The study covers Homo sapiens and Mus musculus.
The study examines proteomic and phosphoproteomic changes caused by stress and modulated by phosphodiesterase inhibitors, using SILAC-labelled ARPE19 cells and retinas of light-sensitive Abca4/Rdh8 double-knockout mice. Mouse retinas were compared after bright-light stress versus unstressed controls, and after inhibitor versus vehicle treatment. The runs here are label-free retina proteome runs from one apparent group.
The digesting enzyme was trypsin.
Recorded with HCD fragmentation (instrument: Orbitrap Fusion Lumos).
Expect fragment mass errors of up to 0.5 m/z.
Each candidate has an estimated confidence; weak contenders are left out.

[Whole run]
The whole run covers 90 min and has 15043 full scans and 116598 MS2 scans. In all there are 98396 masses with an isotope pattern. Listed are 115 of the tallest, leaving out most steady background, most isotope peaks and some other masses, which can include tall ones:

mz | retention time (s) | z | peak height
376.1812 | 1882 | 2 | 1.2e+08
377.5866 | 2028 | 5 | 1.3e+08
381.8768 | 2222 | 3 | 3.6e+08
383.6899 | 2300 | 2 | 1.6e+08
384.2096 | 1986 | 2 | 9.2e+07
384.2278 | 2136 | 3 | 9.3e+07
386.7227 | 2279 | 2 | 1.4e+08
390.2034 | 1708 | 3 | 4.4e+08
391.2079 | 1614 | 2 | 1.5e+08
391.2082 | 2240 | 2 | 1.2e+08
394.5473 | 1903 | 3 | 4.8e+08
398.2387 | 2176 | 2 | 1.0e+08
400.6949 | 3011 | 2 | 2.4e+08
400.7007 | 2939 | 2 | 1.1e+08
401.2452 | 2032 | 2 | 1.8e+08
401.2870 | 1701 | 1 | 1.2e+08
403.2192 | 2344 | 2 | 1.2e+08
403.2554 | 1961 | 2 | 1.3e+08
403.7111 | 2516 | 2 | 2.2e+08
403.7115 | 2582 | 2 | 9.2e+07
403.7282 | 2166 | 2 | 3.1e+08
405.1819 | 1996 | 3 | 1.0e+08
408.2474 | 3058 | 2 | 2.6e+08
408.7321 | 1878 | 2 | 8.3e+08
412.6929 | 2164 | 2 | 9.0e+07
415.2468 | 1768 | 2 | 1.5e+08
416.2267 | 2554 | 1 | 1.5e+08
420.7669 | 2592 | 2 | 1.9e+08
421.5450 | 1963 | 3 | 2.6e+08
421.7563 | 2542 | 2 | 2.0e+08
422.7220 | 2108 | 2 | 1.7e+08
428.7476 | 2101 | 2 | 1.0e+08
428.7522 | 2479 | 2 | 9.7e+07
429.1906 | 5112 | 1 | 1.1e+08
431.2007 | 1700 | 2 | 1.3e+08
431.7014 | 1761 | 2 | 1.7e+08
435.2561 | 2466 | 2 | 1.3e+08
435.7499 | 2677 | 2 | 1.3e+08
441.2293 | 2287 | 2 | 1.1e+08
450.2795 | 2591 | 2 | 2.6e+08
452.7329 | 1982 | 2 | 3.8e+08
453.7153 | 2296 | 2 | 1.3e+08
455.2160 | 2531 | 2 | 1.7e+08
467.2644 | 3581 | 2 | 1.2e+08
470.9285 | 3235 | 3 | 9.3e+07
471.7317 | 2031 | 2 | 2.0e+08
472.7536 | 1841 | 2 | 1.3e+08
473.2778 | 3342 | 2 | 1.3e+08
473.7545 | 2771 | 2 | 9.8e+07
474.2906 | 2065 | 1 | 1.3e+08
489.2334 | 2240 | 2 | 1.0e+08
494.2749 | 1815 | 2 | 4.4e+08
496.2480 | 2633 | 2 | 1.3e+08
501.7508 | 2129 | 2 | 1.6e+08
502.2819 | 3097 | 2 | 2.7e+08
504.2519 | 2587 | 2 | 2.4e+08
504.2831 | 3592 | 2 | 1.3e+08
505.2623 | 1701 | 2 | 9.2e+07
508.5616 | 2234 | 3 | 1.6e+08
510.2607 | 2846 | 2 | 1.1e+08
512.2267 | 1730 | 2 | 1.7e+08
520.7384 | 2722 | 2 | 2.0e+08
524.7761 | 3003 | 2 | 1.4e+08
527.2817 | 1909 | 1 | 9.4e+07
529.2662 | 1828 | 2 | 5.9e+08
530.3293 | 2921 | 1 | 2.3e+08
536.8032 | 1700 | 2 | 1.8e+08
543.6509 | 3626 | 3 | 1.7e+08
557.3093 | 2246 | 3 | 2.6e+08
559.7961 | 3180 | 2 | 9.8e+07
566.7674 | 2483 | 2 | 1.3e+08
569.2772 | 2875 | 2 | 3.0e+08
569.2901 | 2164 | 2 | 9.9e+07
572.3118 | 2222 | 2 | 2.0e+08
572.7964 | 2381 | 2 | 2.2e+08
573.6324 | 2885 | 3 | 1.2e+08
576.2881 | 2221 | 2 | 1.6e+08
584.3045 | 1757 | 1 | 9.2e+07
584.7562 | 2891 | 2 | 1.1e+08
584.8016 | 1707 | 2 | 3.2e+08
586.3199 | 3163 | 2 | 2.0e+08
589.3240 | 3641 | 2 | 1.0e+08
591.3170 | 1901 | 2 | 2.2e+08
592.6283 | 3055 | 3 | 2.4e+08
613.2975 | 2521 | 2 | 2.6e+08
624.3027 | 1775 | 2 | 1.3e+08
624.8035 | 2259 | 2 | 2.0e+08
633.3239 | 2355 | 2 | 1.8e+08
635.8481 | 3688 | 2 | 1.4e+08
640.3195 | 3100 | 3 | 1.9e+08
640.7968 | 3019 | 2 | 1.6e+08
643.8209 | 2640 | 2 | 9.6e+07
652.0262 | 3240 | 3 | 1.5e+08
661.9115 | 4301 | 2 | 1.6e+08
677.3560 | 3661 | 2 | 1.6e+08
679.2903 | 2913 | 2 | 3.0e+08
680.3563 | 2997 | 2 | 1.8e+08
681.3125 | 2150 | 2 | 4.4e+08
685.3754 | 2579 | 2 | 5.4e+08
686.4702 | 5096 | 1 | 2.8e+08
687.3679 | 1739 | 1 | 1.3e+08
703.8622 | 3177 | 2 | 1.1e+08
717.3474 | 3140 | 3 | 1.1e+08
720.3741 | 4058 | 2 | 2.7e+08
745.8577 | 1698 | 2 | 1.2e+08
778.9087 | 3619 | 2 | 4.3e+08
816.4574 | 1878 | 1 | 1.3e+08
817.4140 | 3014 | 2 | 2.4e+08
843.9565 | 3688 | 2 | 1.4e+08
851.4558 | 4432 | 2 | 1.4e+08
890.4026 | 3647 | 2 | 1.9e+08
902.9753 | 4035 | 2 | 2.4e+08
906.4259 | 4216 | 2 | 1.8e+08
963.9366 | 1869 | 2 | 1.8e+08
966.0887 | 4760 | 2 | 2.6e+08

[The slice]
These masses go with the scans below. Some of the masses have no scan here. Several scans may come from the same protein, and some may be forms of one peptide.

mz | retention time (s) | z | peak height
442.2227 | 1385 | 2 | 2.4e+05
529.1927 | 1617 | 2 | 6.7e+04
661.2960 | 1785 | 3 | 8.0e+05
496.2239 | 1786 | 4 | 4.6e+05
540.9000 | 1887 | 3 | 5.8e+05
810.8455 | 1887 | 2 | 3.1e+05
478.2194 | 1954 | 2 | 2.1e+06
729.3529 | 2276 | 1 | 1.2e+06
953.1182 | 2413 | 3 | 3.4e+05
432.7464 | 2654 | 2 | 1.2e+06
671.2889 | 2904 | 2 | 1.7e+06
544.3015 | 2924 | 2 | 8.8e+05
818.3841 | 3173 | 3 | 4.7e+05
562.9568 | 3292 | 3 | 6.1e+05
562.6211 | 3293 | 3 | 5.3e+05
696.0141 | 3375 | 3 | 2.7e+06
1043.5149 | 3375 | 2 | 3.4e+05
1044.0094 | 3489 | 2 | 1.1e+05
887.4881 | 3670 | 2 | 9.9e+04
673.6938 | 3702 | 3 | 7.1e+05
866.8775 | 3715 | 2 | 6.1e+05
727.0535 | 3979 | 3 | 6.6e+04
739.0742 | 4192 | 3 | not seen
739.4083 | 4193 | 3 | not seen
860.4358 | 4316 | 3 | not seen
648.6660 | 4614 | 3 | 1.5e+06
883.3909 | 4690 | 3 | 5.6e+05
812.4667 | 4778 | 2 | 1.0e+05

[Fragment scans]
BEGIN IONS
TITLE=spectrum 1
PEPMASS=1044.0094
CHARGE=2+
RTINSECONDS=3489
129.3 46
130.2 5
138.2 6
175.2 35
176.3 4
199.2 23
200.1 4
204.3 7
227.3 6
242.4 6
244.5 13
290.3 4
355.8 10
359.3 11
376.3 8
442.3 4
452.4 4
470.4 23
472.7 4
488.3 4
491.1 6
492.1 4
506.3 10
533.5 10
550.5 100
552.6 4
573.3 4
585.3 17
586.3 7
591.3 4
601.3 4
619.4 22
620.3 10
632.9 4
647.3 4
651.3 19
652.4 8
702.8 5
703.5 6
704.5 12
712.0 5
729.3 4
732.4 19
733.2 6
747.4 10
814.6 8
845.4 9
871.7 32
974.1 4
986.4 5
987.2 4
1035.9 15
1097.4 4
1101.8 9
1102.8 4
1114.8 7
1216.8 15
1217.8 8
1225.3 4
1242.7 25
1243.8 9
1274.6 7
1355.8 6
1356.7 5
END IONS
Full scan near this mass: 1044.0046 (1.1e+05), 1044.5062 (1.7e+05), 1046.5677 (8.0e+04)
Sequence: LIKDDFLQQN[+0.9840]GYTPYDR
Match confidence: near certain, 99%
Protein: V-type proton ATPase catalytic subunit A (Atp6v1a, P50516)
Fragment annotation: y4 = 550.5 | y1 = 175.2 | y7 = 871.7 | y10 = 1242.7 | a2 = 199.2 | b4 = 470.4 | b6 = 732.4 | y5 = 651.3 | b5 = 585.3 | b10 = 1216.8 | a6 = 704.5 | y4-NH3 = 533.5 | y10 isotope = 1243.8 | b7 = 845.4 | b9 = 1101.8 | y6 = 814.6 | b10 isotope = 1217.8 | y5 isotope = 652.4 | b5 isotope = 586.3 | y9 = 1114.8 | y11 = 1355.8 | b6 isotope = 733.2 | b2 = 227.3 | y11 isotope = 1356.7 | y2 = 290.3 | b9 isotope = 1102.8 | a4 = 442.3 | b4-H2O = 452.4

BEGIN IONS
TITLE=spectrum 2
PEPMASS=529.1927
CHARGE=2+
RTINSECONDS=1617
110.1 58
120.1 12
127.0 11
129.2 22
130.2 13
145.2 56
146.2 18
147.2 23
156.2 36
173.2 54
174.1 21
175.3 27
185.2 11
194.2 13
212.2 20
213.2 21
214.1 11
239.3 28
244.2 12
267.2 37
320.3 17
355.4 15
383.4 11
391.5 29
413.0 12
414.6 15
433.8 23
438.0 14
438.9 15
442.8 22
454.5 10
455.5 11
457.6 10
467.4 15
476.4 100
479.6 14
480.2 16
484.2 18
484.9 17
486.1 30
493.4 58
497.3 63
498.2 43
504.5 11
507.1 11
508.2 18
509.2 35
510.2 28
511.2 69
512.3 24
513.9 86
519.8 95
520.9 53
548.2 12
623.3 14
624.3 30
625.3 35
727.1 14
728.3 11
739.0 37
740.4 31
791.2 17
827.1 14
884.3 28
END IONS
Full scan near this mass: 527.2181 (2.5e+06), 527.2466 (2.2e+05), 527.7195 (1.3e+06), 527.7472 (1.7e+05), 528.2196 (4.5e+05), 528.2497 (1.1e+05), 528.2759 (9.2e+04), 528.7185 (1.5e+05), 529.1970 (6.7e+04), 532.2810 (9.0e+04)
Sequence: HEAGDMM[+15.9949]GGH
Match confidence: long shot, 25%
Competing matches: HEAGDM[+15.9949]MGGH (long shot, 10%)
These differ only in where the modification sits.
Protein: Cathepsin B (Ctsb, P10605), if the peptide is right
Fragment annotation under the best match: b2 = 267.2 | y1 = 156.2 | b9-H2O = 884.3 | a2 = 239.3 | y2 = 213.2 | b3-H2O = 320.3 | y8 = 791.2 | b6-H2O = 623.3 | y5 = 548.2

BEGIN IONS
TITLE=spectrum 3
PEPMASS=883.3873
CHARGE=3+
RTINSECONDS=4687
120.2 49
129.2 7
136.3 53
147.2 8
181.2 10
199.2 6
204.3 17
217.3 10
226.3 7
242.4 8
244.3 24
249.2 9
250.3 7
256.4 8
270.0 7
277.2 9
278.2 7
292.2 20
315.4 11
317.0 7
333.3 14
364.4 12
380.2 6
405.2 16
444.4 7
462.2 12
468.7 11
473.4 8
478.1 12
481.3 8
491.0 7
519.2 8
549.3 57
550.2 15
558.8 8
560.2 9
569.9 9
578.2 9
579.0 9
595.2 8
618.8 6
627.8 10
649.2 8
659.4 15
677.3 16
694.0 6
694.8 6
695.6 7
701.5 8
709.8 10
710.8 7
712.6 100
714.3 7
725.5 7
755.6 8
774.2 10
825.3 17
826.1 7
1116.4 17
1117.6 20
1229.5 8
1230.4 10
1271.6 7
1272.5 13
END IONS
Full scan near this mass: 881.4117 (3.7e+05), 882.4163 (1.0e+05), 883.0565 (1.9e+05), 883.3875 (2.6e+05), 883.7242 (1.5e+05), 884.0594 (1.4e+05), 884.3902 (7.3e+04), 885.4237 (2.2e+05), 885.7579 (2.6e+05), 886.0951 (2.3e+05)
Sequence: NESC[+57.0215]SVNYTTDFIYQLYSEEGK isolated at M+1
Match confidence: very likely, 85%
Protein: ATP-dependent 6-phosphofructokinase, platelet type (Pfkp, Q9WUA3)
Fragment annotation: y6 = 712.6 | y5 = 549.3 | imm Y = 136.3 | imm F = 120.2 | b2 = 244.3 | y9 = 1116.4 | y7 = 825.3 | y2 = 204.3 | b6 = 677.3 | b6-H2O = 659.4 | y5 isotope = 550.2 | y3 = 333.3 | y4 = 462.2 | b7-NH3 = 774.2 | b12²⁺ = 709.8 | b5 = 578.2 | b5-H2O = 560.2 | a6 = 649.2 | y10 = 1229.5 | y1 = 147.2 | y9²⁺ = 558.8 | y7 isotope = 826.1 | y1-H2O = 129.2 | b11 = 1271.6

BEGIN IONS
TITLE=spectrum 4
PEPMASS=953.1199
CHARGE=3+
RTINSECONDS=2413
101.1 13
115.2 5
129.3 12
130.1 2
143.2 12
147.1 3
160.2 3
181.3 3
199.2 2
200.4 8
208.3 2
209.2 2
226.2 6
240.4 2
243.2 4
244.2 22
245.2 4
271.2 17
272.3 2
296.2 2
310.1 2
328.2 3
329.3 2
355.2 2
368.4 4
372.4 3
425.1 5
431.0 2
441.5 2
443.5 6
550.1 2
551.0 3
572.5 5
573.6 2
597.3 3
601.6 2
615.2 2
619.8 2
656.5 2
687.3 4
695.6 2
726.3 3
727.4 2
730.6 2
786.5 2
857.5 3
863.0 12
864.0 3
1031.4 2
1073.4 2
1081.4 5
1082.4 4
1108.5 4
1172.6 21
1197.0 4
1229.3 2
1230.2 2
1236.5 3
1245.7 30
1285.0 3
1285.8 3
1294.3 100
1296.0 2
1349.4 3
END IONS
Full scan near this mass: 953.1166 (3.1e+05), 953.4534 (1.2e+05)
Sequence: AAQPPTETAESSQ[+0.9840]AEEEKDAVDEAKPK
Match confidence: toss-up, 50%
Competing matches: AAQPPTETAESSQAEEEKDAVDEAKPK isolated at M+1 (long shot, 35%)
Either deamidation, or the instrument picked a heavier isotope.
Protein: Neuromodulin (Gap43, P06837)
Fragment annotation under the best match: y24²⁺ = 1294.3 | y23²⁺ = 1245.7 | y2 = 244.2 | b3 = 271.2 | y1-H2O = 129.3 | b2 = 143.2 | y4 = 443.5 | y2-H2O = 226.2 | y5 = 572.5 | a2 = 115.2 | b4 = 368.4 | a3 = 243.2 | y22²⁺ = 1197.0 | y6 = 687.3 | y3 = 372.4 | y8 = 857.5 | y10²⁺ = 551.0 | y1 = 147.1 | y5 isotope = 573.6 | y7 = 786.5 | b7 = 695.6

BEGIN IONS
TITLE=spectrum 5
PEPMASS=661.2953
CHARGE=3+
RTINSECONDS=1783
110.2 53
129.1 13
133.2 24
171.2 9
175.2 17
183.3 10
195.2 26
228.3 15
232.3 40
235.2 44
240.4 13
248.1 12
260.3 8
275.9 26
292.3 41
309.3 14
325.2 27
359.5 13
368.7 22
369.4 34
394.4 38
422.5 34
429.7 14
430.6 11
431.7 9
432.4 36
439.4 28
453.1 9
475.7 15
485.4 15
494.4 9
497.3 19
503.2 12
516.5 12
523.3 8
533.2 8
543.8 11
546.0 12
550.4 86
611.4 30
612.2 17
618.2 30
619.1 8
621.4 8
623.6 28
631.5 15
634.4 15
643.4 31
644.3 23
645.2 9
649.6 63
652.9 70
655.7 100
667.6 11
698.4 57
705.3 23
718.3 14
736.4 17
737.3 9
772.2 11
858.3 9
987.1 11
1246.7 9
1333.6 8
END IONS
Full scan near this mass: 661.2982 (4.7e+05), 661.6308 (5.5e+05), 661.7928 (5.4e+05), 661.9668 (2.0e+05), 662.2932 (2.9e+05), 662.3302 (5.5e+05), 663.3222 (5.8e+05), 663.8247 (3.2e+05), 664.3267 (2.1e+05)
Sequence: HGNIQVSC[+57.0215]VEC[+57.0215]SNQHGR
Match confidence: near certain, 99%
Protein: DmX-like protein 2 (Dmxl2, Q8BPN8)
Fragment annotation: precursor-H2O³⁺ = 655.7 | b5 = 550.4 | b6 = 649.6 | y6 = 698.4 | imm H = 110.2 | b3-NH3 = 292.3 | y2 = 232.3 | b4 = 422.5 | y3 = 369.4 | y5 = 611.4 | b6²⁺ = 325.2 | b2 = 195.2 | b5²⁺ = 275.9 | y4 = 497.3 | b7 = 736.4 | y1 = 175.2 | y8-H2O²⁺ = 485.4 | b6-H2O = 631.5 | b3 = 309.3 | y13-H2O²⁺ = 772.2 | y9²⁺ = 543.8 | y11²⁺ = 667.6 | y8²⁺ = 494.4 | b7 isotope = 737.3 | y7 = 858.3 | y10 = 1246.7 | y11 = 1333.6 | a6 = 621.4

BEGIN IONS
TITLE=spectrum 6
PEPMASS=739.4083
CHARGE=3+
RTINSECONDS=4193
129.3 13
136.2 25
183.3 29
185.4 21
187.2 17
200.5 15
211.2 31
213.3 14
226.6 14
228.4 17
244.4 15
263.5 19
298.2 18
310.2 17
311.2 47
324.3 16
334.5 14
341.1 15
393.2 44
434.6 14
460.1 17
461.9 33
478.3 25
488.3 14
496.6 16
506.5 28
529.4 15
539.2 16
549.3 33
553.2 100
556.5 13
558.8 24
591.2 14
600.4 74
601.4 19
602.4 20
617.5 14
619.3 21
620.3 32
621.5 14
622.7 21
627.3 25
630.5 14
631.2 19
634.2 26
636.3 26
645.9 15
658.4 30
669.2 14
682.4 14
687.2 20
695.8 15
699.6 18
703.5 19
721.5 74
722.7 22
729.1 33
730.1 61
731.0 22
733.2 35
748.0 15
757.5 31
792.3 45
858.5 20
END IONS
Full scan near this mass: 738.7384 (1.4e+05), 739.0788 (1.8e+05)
Sequence: no confident match

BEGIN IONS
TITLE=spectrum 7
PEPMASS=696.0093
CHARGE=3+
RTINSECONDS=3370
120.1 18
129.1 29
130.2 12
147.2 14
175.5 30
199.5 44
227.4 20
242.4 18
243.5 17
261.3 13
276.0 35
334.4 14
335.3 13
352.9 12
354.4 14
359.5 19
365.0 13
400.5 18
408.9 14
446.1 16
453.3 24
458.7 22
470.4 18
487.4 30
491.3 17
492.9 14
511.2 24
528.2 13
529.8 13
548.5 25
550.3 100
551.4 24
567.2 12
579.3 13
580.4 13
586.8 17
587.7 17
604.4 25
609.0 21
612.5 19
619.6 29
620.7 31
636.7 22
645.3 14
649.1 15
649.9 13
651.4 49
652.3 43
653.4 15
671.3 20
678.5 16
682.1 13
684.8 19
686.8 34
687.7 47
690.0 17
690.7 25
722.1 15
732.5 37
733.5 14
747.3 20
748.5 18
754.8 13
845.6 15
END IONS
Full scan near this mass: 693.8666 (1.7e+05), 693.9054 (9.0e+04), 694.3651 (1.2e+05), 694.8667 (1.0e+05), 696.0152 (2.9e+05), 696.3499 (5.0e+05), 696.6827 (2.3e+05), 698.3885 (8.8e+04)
Against scan 1, the neutral mass is about 1.00 Da lighter. Recurring here: scan 1's b4, b6, b7, y4 and y5.
Sequence: LIKDDFLQQNGYTPYDR
Match confidence: very likely, 90%
Protein: V-type proton ATPase catalytic subunit A (Atp6v1a, P50516)
Fragment annotation: y4 = 550.3 | y5 = 651.4 | b6 = 732.5 | y4²⁺ = 276.0 | y15³⁺ = 620.7 | b8²⁺ = 487.4 | y3 = 453.3 | y3²⁺ or b2 = 227.4 | b4 = 470.4 | imm F = 120.1 | b7 = 845.6 | b6 isotope = 733.5

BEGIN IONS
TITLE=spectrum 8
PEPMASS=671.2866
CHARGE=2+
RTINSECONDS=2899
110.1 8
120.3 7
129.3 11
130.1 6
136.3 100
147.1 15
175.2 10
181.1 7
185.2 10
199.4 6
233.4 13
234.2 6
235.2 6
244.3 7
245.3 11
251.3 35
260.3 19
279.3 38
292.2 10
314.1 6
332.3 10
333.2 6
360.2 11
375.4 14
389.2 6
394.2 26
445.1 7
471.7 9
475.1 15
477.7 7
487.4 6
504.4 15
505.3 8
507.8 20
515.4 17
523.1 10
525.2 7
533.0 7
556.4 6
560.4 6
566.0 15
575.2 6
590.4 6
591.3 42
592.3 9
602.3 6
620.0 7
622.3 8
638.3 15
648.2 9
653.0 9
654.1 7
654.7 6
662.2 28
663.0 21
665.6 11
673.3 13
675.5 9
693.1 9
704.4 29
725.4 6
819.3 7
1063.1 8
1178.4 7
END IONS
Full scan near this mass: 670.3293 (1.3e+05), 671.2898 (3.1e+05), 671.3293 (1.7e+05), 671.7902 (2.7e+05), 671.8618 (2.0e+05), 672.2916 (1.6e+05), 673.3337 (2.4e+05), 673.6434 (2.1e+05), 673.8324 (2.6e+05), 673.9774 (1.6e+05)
Sequence: YDDEDISEDIK
Match confidence: near certain, 99%
Protein: V-type proton ATPase subunit H (Atp6v1h, Q8BVE3)
Fragment annotation: y5 = 591.3 | b2 = 279.3 | a2 = 251.3 | y6 = 704.4 | precursor-H2O²⁺ = 662.2 | b3 = 394.2 | y2 = 260.3 | y4 = 504.4 | y8²⁺ = 475.1 | y1 = 147.1 | b5 = 638.3 | y3 = 375.4 | y1-H2O = 129.3 | b4 = 523.1 | y5 isotope = 592.3 | y4-NH3 = 487.4

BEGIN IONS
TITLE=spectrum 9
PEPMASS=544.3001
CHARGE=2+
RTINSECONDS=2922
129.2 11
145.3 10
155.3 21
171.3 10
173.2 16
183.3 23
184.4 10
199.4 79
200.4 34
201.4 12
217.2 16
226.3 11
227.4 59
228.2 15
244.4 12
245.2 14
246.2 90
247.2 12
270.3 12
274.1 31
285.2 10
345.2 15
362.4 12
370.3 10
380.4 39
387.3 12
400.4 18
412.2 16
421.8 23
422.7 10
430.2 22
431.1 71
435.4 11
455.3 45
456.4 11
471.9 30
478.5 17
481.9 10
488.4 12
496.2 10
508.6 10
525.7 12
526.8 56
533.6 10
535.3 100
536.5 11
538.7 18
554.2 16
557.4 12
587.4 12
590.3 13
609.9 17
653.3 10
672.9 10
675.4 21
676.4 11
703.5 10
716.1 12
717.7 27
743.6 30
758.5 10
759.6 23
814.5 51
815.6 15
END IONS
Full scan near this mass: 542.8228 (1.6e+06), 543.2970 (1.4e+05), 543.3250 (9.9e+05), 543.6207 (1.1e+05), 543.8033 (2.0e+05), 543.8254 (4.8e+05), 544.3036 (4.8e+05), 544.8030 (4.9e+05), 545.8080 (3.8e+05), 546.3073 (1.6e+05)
Sequence: C[+57.0215]IAGEVAIVR
Match confidence: very likely, 90%
Protein: DmX-like protein 2 (Dmxl2, Q8BPN8)
Fragment annotation: precursor-H2O²⁺ = 535.3 | a2 = 246.2 | y8 = 814.5 | b2 or y2 = 274.1 | y7 = 743.6 | y8 isotope = 815.6 | b3 = 345.2 | y5 = 557.4 | y3 = 387.3

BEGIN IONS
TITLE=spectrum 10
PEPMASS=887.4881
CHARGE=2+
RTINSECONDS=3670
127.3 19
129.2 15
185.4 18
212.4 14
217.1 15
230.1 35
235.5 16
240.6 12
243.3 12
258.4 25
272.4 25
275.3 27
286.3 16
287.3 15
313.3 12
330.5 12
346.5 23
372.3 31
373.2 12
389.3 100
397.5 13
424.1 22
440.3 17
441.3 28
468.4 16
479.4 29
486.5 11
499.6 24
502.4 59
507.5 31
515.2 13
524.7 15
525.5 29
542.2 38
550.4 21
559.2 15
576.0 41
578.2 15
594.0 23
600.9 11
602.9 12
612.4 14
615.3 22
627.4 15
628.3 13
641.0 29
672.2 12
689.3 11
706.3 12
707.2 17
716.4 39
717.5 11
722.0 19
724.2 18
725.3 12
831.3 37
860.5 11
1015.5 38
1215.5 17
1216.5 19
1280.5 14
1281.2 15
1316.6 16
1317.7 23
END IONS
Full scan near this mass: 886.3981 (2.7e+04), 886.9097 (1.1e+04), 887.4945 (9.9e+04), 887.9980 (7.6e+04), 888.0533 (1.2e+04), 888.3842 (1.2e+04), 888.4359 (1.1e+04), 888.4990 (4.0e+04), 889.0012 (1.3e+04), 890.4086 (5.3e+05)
Sequence: QTGK[+43.0058]TSIAIDTIINQK
Match confidence: very likely, 85%
Protein: ATP synthase F(1) complex subunit alpha, mitochondrial (Atp5f1a, Q03265)
Fragment annotation: y3 = 389.3 | y4 = 502.4 | y6 = 716.4 | b5-NH3 = 542.2 | y9 = 1015.5 | y7 = 831.3 | b2 = 230.1 | y3-NH3 = 372.3 | b4-NH3 = 441.3 | y2 = 275.3 | y5 = 615.3 | y11 = 1215.5 | b4-H2O = 440.3 | y12 = 1316.6 | b5 = 559.2 | y1-H2O = 129.2 | y6 isotope = 717.5

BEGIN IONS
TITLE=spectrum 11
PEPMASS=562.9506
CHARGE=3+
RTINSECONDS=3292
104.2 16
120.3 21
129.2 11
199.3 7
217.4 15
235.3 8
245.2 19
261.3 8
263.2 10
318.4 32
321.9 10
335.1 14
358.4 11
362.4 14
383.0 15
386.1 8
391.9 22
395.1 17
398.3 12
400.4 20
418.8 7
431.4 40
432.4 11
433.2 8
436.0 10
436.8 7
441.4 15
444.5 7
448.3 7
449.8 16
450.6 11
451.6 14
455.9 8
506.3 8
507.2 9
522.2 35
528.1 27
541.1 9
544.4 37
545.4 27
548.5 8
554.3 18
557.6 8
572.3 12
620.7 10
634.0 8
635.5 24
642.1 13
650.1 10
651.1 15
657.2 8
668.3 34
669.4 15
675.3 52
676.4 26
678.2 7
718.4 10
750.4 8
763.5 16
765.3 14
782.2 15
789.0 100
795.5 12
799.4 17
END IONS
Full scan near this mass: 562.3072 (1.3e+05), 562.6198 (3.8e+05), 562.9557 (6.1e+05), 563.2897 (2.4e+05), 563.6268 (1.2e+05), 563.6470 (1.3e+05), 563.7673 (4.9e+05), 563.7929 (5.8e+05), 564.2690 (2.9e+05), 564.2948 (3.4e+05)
Sequence: Q[+0.9840]HSNSNMVIMLIGNK
Match confidence: toss-up, 45%
Competing matches: QHSNSNMVIMLIGNK isolated at M+1 (long shot, 20%)
Protein: Ras-related protein Rab-2A (Rab2a, P53994), if the peptide is right
Fragment annotation under the best match: y6 = 675.3 | y4 = 431.4 | y5 = 544.4 | y3 = 318.4 | y6 isotope = 676.4 | y7²⁺ = 395.1 | imm M = 104.2 | b10²⁺ = 572.3 | y4 isotope = 432.4 | b9²⁺ = 507.2 | y2 = 261.3 | y8²⁺ = 444.5

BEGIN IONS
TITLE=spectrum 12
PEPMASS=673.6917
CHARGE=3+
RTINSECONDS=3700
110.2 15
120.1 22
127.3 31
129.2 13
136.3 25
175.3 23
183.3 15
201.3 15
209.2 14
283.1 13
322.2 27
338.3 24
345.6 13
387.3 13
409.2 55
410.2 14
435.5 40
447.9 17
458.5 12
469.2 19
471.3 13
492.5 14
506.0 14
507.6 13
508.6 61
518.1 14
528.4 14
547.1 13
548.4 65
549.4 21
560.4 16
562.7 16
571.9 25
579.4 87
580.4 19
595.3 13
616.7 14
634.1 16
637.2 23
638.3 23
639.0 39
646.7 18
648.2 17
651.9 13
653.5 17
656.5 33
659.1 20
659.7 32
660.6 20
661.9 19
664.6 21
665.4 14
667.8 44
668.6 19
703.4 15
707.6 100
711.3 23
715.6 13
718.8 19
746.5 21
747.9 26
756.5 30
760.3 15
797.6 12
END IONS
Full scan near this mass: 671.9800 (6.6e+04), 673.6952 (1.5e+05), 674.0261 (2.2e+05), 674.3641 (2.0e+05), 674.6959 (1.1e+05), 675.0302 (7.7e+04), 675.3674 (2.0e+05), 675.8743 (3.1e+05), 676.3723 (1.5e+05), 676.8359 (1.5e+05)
Sequence: unknown

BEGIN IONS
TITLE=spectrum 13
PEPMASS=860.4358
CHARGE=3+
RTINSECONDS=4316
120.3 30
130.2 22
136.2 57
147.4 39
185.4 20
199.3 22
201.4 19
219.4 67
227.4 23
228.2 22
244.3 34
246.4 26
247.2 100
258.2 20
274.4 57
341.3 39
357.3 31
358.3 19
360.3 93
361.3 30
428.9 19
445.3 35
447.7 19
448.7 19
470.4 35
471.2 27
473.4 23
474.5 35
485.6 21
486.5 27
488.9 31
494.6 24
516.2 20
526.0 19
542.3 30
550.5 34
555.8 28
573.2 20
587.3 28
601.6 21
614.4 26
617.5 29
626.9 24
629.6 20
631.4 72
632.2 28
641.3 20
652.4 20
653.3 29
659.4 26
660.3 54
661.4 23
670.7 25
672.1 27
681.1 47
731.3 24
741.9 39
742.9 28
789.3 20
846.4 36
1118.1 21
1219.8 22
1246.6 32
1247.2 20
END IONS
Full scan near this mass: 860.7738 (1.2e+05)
Sequence: RAEISN[+0.9840]AIDQYVTGTIGEGEDLVK
Match confidence: toss-up, 55%
Competing matches: RAEISNAIDQYVTGTIGEGEDLVK isolated at M+1 (long shot, 30%)
Either deamidation, or the instrument picked a heavier isotope.
Protein: Bifunctional purine biosynthesis protein ATIC (Atic, Q9CWJ9)
Fragment annotation under the best match: imm Y = 136.2 | y6 = 660.3 | y1 = 147.4 | y3-H2O = 341.3 | y8 = 846.4 | b4 = 470.4 | y4 = 474.5 | b10²⁺ = 550.5 | b3 = 357.3 | b11²⁺ = 632.2 | b9²⁺ = 486.5 | y13²⁺ = 659.4 | y2 = 246.4 | y6 isotope = 661.4 | y1-NH3 = 130.2 | y7 = 789.3 | b8²⁺ = 428.9

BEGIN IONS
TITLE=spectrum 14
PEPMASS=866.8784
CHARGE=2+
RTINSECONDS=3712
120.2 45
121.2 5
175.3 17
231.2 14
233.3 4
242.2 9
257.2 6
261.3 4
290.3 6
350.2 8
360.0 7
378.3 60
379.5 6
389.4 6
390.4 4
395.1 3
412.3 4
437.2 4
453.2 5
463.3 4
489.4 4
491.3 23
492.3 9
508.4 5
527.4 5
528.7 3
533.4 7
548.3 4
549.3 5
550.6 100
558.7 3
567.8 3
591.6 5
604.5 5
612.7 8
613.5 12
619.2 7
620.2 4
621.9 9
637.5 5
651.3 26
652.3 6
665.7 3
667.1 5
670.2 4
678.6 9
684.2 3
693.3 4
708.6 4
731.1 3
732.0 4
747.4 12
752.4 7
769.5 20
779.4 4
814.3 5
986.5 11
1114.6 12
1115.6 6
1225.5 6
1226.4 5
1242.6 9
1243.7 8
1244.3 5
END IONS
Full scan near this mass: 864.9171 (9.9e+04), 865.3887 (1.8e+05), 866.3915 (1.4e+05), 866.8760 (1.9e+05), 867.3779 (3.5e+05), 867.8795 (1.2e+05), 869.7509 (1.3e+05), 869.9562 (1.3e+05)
Compared with scan 1, this peptide measures about 354.26 Da lighter. The peaks in common include scan 1's y1, y2, y4, y5, y6, y9 and y10. Shifted by that mass: scan 1's b5 to 231.2 (b2 here), b6 to 378.3 (b3 here), b7 to 491.3 (b4 here), b9 to 747.4 (b6 here).
Sequence: DDFLQQN[+0.9840]GYTPYDR
Match confidence: very likely, 90%
Protein: V-type proton ATPase catalytic subunit A (Atp6v1a, P50516)
Fragment annotation: y4 = 550.6 | b3 = 378.3 | imm F = 120.2 | y5 = 651.3 | b4 = 491.3 | y1 = 175.3 | b2 = 231.2 | b6 = 747.4 | y9 = 1114.6 | y8 = 986.5 | y10 = 1242.6 | y10²⁺ = 621.9 | y11²⁺ = 678.6 | b4 isotope = 492.3 | a3 = 350.2 | y10 isotope = 1243.7 | b5 = 619.2 | y4-NH3 = 533.4 | b3 isotope = 379.5 | y10-NH3 = 1225.5 | y5 isotope = 652.3 | y2 = 290.3 | y9 isotope = 1115.6 | y3 = 453.2 | y6 = 814.3 | y10-NH3 isotope = 1226.4 | b5 isotope = 620.2 | a4 = 463.3

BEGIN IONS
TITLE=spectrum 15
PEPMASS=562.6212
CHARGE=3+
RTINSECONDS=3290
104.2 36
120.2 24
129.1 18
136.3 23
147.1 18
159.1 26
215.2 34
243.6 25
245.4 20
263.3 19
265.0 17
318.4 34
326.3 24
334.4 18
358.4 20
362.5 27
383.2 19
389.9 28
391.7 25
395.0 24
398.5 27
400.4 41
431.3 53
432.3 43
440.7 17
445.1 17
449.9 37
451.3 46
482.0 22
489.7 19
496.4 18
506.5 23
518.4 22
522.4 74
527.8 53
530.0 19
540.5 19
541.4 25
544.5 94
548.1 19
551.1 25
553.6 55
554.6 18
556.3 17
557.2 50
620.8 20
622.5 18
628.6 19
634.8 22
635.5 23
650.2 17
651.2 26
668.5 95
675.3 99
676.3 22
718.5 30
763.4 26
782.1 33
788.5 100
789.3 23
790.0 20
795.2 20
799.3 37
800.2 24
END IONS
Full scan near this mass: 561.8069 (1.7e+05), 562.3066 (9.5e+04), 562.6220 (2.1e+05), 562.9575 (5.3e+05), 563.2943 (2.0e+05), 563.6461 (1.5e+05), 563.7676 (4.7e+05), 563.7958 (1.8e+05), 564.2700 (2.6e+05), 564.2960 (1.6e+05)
Sequence: QHSNSNMVIMLIGNK
Match confidence: near certain, 98%
Protein: Ras-related protein Rab-2A (Rab2a, P53994)
Fragment annotation: y7 = 788.5 | y6 = 675.3 | b6 = 668.5 | y5 = 544.5 | y4 = 431.3 | b7²⁺ = 400.4 | b8²⁺ = 449.9 | b7 = 799.3 | imm M = 104.2 | y3 = 318.4 | b7 isotope = 800.2 | y7²⁺ = 395.0 | b9²⁺ = 506.5 | y7 isotope = 789.3 | y6 isotope = 676.3 | b11²⁺ = 628.6 | y1 = 147.1 | y1-H2O = 129.1

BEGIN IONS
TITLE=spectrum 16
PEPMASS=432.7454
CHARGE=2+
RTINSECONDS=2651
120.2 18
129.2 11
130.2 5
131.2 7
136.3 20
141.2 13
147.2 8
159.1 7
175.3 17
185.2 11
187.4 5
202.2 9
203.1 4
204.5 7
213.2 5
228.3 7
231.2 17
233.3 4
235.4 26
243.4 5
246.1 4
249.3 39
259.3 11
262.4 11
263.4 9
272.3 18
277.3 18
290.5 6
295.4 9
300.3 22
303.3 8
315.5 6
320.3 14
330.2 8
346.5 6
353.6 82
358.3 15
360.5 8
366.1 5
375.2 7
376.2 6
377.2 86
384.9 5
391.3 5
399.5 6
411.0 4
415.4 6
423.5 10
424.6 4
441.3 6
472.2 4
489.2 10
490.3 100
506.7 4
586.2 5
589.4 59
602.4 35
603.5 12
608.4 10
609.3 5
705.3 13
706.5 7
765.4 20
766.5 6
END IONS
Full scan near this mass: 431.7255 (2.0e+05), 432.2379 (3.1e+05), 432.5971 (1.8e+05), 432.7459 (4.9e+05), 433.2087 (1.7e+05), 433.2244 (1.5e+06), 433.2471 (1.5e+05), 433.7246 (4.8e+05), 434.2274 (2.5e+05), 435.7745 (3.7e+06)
Sequence: VYINLDK
Match confidence: very likely, 90%
Protein: NADH dehydrogenase [ubiquinone] iron-sulfur protein 6, mitochondrial (Ndufs6, P52503)
Fragment annotation: b4 = 490.3 | y5 = 602.4 | a2 = 235.4 | y6 = 765.4 | imm Y = 136.3 | b3-H2O or y3-NH3 = 358.3 | y2 = 262.4 | y1-H2O = 129.2 | y4 = 489.2 | y1 = 147.2 | y3 = 375.2 | y6 isotope = 766.5

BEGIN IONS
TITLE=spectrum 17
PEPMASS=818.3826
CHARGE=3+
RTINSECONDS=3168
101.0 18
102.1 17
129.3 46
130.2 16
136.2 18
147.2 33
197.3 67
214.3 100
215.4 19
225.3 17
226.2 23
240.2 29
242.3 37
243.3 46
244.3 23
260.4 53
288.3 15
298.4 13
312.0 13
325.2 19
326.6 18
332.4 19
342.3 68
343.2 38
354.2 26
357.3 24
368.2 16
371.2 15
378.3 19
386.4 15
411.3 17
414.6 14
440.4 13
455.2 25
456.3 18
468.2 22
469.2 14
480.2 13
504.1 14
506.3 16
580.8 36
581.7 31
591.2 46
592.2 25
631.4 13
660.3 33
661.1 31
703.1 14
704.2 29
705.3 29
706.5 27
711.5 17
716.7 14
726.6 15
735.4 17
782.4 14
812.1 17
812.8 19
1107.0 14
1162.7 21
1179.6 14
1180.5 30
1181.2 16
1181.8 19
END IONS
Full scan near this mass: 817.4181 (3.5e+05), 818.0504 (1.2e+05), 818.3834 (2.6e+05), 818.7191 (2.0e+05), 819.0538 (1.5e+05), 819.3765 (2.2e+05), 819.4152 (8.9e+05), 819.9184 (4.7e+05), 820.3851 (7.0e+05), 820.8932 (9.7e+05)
Against scan 8, this peptide measures about 1111.57 Da heavier. The peaks in common include scan 8's y1, y2, y5 and y6.
Sequence: Q[+0.9840]LENLEQQKYDDEDISEDIK
Match confidence: toss-up, 60%
Competing matches: QLEN[+0.9840]LEQQKYDDEDISEDIK (long shot, 15%); QLENLEQQKYDDEDISEDIK isolated at M+1 (long shot, 10%)
Protein: V-type proton ATPase subunit H (Atp6v1h, Q8BVE3)
Fragment annotation under the best match: y2 = 260.4 | y1-H2O = 129.3 | b2 = 243.3 | y5 = 591.2 | y2-H2O = 242.3 | y1 = 147.2 | y6 = 704.2 | b3-H2O = 354.2 | y3-H2O = 357.3 | b2-NH3 = 226.2 | b4-H2O = 468.2 | y19²⁺ = 1162.7 | precursor-H2O³⁺ = 812.8 | imm Y = 136.2 | y12²⁺ = 735.4

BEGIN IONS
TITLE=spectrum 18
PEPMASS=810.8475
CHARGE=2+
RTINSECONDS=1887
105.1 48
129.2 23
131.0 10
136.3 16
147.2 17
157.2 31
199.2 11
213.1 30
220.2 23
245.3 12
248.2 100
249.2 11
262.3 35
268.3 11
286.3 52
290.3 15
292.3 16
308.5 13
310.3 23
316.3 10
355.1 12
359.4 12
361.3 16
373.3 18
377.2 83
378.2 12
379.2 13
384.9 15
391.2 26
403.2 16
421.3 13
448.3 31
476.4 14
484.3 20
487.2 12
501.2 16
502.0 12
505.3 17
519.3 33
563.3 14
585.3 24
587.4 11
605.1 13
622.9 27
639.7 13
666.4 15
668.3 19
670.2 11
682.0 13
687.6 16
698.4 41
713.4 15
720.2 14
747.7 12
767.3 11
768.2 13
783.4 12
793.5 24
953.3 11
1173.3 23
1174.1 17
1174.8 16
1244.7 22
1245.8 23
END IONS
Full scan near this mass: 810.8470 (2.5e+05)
Sequence: SC[+57.0215]EAGYSPSYKEDK
Match confidence: near certain, 99%
Protein: Cathepsin B (Ctsb, P10605)
Fragment annotation: b2 = 248.2 | b3 = 377.2 | y2 = 262.3 | y4 = 519.3 | b4 = 448.3 | y11²⁺ = 622.9 | y3 = 391.2 | a2 = 220.2 | y1-H2O = 129.2 | y11 = 1244.7 | b6 = 668.3 | y3-H2O = 373.3 | y1 = 147.2 | b5 = 505.3 | y12²⁺ = 687.6 | imm Y = 136.3 | b5-H2O = 487.2 | b3 isotope = 378.2 | y10²⁺ = 587.4

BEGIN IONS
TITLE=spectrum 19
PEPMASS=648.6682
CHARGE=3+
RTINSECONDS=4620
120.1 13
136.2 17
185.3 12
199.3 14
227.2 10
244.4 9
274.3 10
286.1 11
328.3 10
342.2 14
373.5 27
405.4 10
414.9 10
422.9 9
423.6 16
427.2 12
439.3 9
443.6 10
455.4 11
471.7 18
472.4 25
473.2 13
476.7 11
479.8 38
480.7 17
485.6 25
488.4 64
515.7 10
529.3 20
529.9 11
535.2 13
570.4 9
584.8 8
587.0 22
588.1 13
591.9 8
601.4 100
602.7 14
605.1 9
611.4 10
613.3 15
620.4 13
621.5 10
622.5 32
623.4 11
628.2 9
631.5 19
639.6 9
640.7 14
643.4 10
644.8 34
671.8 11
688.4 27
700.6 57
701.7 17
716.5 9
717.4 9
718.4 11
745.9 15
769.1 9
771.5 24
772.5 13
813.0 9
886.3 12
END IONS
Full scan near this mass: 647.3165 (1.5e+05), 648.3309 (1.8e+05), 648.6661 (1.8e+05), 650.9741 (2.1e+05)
Sequence: GHYTEGAELVDAVLDVVR isolated at M+1
Match confidence: very likely, 90%
Protein: Tubulin beta-4A chain (Tubb4a, Q9D6F9) (or a close relative)
Fragment annotation: y5 = 601.4 | y4 = 488.4 | y6 = 700.6 | b9²⁺ = 479.8 | b12²⁺ = 622.5 | y3 = 373.5 | y7 = 771.5 | b11²⁺ = 587.0 | b10²⁺ = 529.3 | y6 isotope = 701.7 | imm Y = 136.2 | y7 isotope = 772.5 | b13²⁺ = 671.8 | y2 = 274.3 | b7 = 716.5 | b5-H2O = 570.4

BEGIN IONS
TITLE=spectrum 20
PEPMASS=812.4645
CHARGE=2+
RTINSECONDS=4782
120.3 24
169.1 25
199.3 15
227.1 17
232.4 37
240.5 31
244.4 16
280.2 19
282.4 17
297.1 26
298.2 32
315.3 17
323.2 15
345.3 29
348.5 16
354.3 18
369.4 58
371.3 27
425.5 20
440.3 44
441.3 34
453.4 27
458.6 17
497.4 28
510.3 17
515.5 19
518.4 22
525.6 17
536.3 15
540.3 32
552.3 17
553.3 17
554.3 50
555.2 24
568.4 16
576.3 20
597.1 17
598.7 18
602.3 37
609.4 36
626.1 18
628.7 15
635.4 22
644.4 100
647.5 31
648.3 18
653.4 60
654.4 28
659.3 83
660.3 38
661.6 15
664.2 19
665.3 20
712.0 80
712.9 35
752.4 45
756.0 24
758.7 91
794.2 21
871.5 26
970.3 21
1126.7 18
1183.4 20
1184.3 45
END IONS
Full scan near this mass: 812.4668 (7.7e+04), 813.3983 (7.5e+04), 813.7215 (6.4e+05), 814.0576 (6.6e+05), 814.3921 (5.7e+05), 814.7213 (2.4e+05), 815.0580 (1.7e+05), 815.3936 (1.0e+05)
Sequence: [+43.0058]-ASPAAGGVVIVGSGLIGR
Match confidence: very likely, 85%
Protein: Lambda-crystallin homolog (Cryl1, Q99KP3)
Fragment annotation: y8 = 758.7 | y7 = 659.3 | y16²⁺ = 712.0 | y4-H2O = 440.3 | y7 isotope = 660.3 | y6 = 602.3 | y2 = 232.4 | y3 = 345.3 | y5-H2O = 497.4 | y9 = 871.5 | y5 = 515.5 | y12 = 1126.7 | y4 = 458.6

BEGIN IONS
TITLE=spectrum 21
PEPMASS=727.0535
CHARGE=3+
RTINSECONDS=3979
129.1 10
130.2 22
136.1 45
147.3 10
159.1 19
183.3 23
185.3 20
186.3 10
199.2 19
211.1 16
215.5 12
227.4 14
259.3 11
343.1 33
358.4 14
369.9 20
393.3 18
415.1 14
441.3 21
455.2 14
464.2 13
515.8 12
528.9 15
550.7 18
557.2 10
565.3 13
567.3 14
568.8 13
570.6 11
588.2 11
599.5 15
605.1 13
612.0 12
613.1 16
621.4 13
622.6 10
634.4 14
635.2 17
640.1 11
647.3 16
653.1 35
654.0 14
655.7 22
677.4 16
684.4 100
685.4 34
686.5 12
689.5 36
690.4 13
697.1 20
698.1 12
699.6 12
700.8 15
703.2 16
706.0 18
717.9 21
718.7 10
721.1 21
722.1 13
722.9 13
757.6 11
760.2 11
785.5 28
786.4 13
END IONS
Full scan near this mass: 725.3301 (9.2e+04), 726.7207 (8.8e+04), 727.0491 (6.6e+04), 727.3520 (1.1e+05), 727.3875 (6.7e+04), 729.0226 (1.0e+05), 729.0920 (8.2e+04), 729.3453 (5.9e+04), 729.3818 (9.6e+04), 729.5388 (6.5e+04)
Sequence: no confident match

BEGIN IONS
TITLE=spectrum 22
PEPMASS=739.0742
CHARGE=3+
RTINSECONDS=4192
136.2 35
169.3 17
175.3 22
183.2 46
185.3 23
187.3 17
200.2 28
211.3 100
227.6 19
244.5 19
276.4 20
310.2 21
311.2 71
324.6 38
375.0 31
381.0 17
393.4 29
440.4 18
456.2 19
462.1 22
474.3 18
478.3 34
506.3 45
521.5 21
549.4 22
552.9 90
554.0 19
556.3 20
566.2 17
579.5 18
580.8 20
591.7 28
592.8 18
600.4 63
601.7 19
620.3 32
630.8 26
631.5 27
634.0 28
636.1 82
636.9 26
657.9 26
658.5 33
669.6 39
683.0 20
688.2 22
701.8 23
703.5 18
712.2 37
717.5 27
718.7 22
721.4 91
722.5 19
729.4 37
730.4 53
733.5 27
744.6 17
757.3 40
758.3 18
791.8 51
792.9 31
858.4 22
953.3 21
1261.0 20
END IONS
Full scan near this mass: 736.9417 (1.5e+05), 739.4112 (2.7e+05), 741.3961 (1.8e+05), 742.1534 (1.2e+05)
Sequence: HAAGVLAQENLVGLLEPINTR
Match confidence: near certain, 99%
Protein: Putative hydroxypyruvate isomerase (Hyi, Q8R1F5)
Fragment annotation: b11²⁺ = 552.9 | b7²⁺ = 311.2 | y5 = 600.4 | b8-H2O = 730.4 | y6 = 729.4 | y8²⁺ = 478.3 | b7 = 620.3 | b8²⁺ = 375.0 | b13²⁺ = 630.8 | b6 = 549.4 | y1 = 175.3 | y10²⁺ = 556.3 | b4²⁺ = 169.3

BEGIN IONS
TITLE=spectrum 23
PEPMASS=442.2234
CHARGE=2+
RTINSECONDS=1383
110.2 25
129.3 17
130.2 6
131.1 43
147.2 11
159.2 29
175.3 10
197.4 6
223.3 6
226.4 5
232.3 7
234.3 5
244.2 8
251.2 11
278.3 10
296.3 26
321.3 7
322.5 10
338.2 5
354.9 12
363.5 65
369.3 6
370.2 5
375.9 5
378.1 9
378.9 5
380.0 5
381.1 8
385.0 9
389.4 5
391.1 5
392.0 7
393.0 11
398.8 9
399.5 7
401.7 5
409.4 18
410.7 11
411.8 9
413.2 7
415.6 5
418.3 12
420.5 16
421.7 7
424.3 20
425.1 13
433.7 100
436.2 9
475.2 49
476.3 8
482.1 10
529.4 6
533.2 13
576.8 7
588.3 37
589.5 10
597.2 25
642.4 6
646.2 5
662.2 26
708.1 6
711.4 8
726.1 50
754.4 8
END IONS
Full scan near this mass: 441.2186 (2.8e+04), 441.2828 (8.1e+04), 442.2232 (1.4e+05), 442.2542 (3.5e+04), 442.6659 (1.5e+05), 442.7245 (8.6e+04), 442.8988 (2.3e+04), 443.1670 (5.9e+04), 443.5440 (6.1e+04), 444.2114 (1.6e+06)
Sequence: SAHLGGEGR
Match confidence: near certain, 99%
Protein: Isoform 2 of Zinc finger protein DPF3 (Dpf3, P58269-2) (or a close relative)
Fragment annotation: precursor-H2O²⁺ = 433.7 | y7²⁺ = 363.5 | y5 = 475.2 | a2 = 131.1 | y6 = 588.3 | b2 = 159.2 | b3 = 296.3 | imm H = 110.2 | b4 = 409.4 | y4 = 418.3 | b3-H2O = 278.3 | y1 = 175.3 | y8²⁺ = 398.8 | y5 isotope = 476.3 | y2 = 232.3

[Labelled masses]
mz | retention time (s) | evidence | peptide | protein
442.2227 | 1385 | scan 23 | SAHLGGEGR | Dpf3 (or a close relative)
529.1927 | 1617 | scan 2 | HEAGDMM[+15.9949]GGH (only a guess) | Ctsb, if the peptide is right
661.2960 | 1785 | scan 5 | HGNIQVSC[+57.0215]VEC[+57.0215]SNQHGR | Dmxl2
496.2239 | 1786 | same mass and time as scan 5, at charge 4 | HGNIQVSC[+57.0215]VEC[+57.0215]SNQHGR | Dmxl2
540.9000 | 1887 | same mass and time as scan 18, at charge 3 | SC[+57.0215]EAGYSPSYKEDK | Ctsb
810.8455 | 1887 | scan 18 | SC[+57.0215]EAGYSPSYKEDK | Ctsb
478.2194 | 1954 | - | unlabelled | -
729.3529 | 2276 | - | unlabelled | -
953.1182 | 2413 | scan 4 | AAQPPTETAESSQ[+0.9840]AEEEKDAVDEAKPK (uncertain) | Gap43
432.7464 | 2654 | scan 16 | VYINLDK | Ndufs6
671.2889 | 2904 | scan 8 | YDDEDISEDIK | Atp6v1h
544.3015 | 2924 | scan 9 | C[+57.0215]IAGEVAIVR | Dmxl2
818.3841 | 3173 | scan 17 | Q[+0.9840]LENLEQQKYDDEDISEDIK (modification uncertain) | Atp6v1h
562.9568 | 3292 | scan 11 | Q[+0.9840]HSNSNMVIMLIGNK (only a guess) | Rab2a, if the peptide is right
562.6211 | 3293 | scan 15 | QHSNSNMVIMLIGNK | Rab2a
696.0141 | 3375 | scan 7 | LIKDDFLQQNGYTPYDR | Atp6v1a
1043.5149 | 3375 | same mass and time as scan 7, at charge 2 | LIKDDFLQQNGYTPYDR | Atp6v1a
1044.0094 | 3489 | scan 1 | LIKDDFLQQN[+0.9840]GYTPYDR | Atp6v1a
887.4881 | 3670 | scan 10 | QTGK[+43.0058]TSIAIDTIINQK | Atp5f1a
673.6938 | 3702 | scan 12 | unlabelled | -
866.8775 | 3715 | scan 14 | DDFLQQN[+0.9840]GYTPYDR | Atp6v1a
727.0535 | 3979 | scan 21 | unlabelled | -
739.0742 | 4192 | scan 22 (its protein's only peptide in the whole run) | HAAGVLAQENLVGLLEPINTR | Hyi (rests on one peptide)
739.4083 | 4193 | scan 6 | unlabelled | -
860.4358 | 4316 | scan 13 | RAEISN[+0.9840]AIDQYVTGTIGEGEDLVK (uncertain) | Atic
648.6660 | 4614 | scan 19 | GHYTEGAELVDAVLDVVR isolated at M+1 | Tubb4a (or a close relative)
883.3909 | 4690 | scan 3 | NESC[+57.0215]SVNYTTDFIYQLYSEEGK isolated at M+1 | Pfkp
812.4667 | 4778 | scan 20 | [+43.0058]-ASPAAGGVVIVGSGLIGR | Cryl1

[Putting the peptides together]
- Scans 1, 7 and 14: 2 peptides of V-type proton ATPase catalytic subunit A (Atp6v1a, P50516). These scans cover residues 514-530 of its 617 residues.
- Scans 5 and 9: 2 peptides of DmX-like protein 2 (Dmxl2, Q8BPN8). These scans cover residues 55-71 and 1373-1382 of its 3032 residues.
- Scans 8 and 17: 2 peptides of V-type proton ATPase subunit H (Atp6v1h, Q8BVE3). These scans cover residues 317-336 of its 483 residues.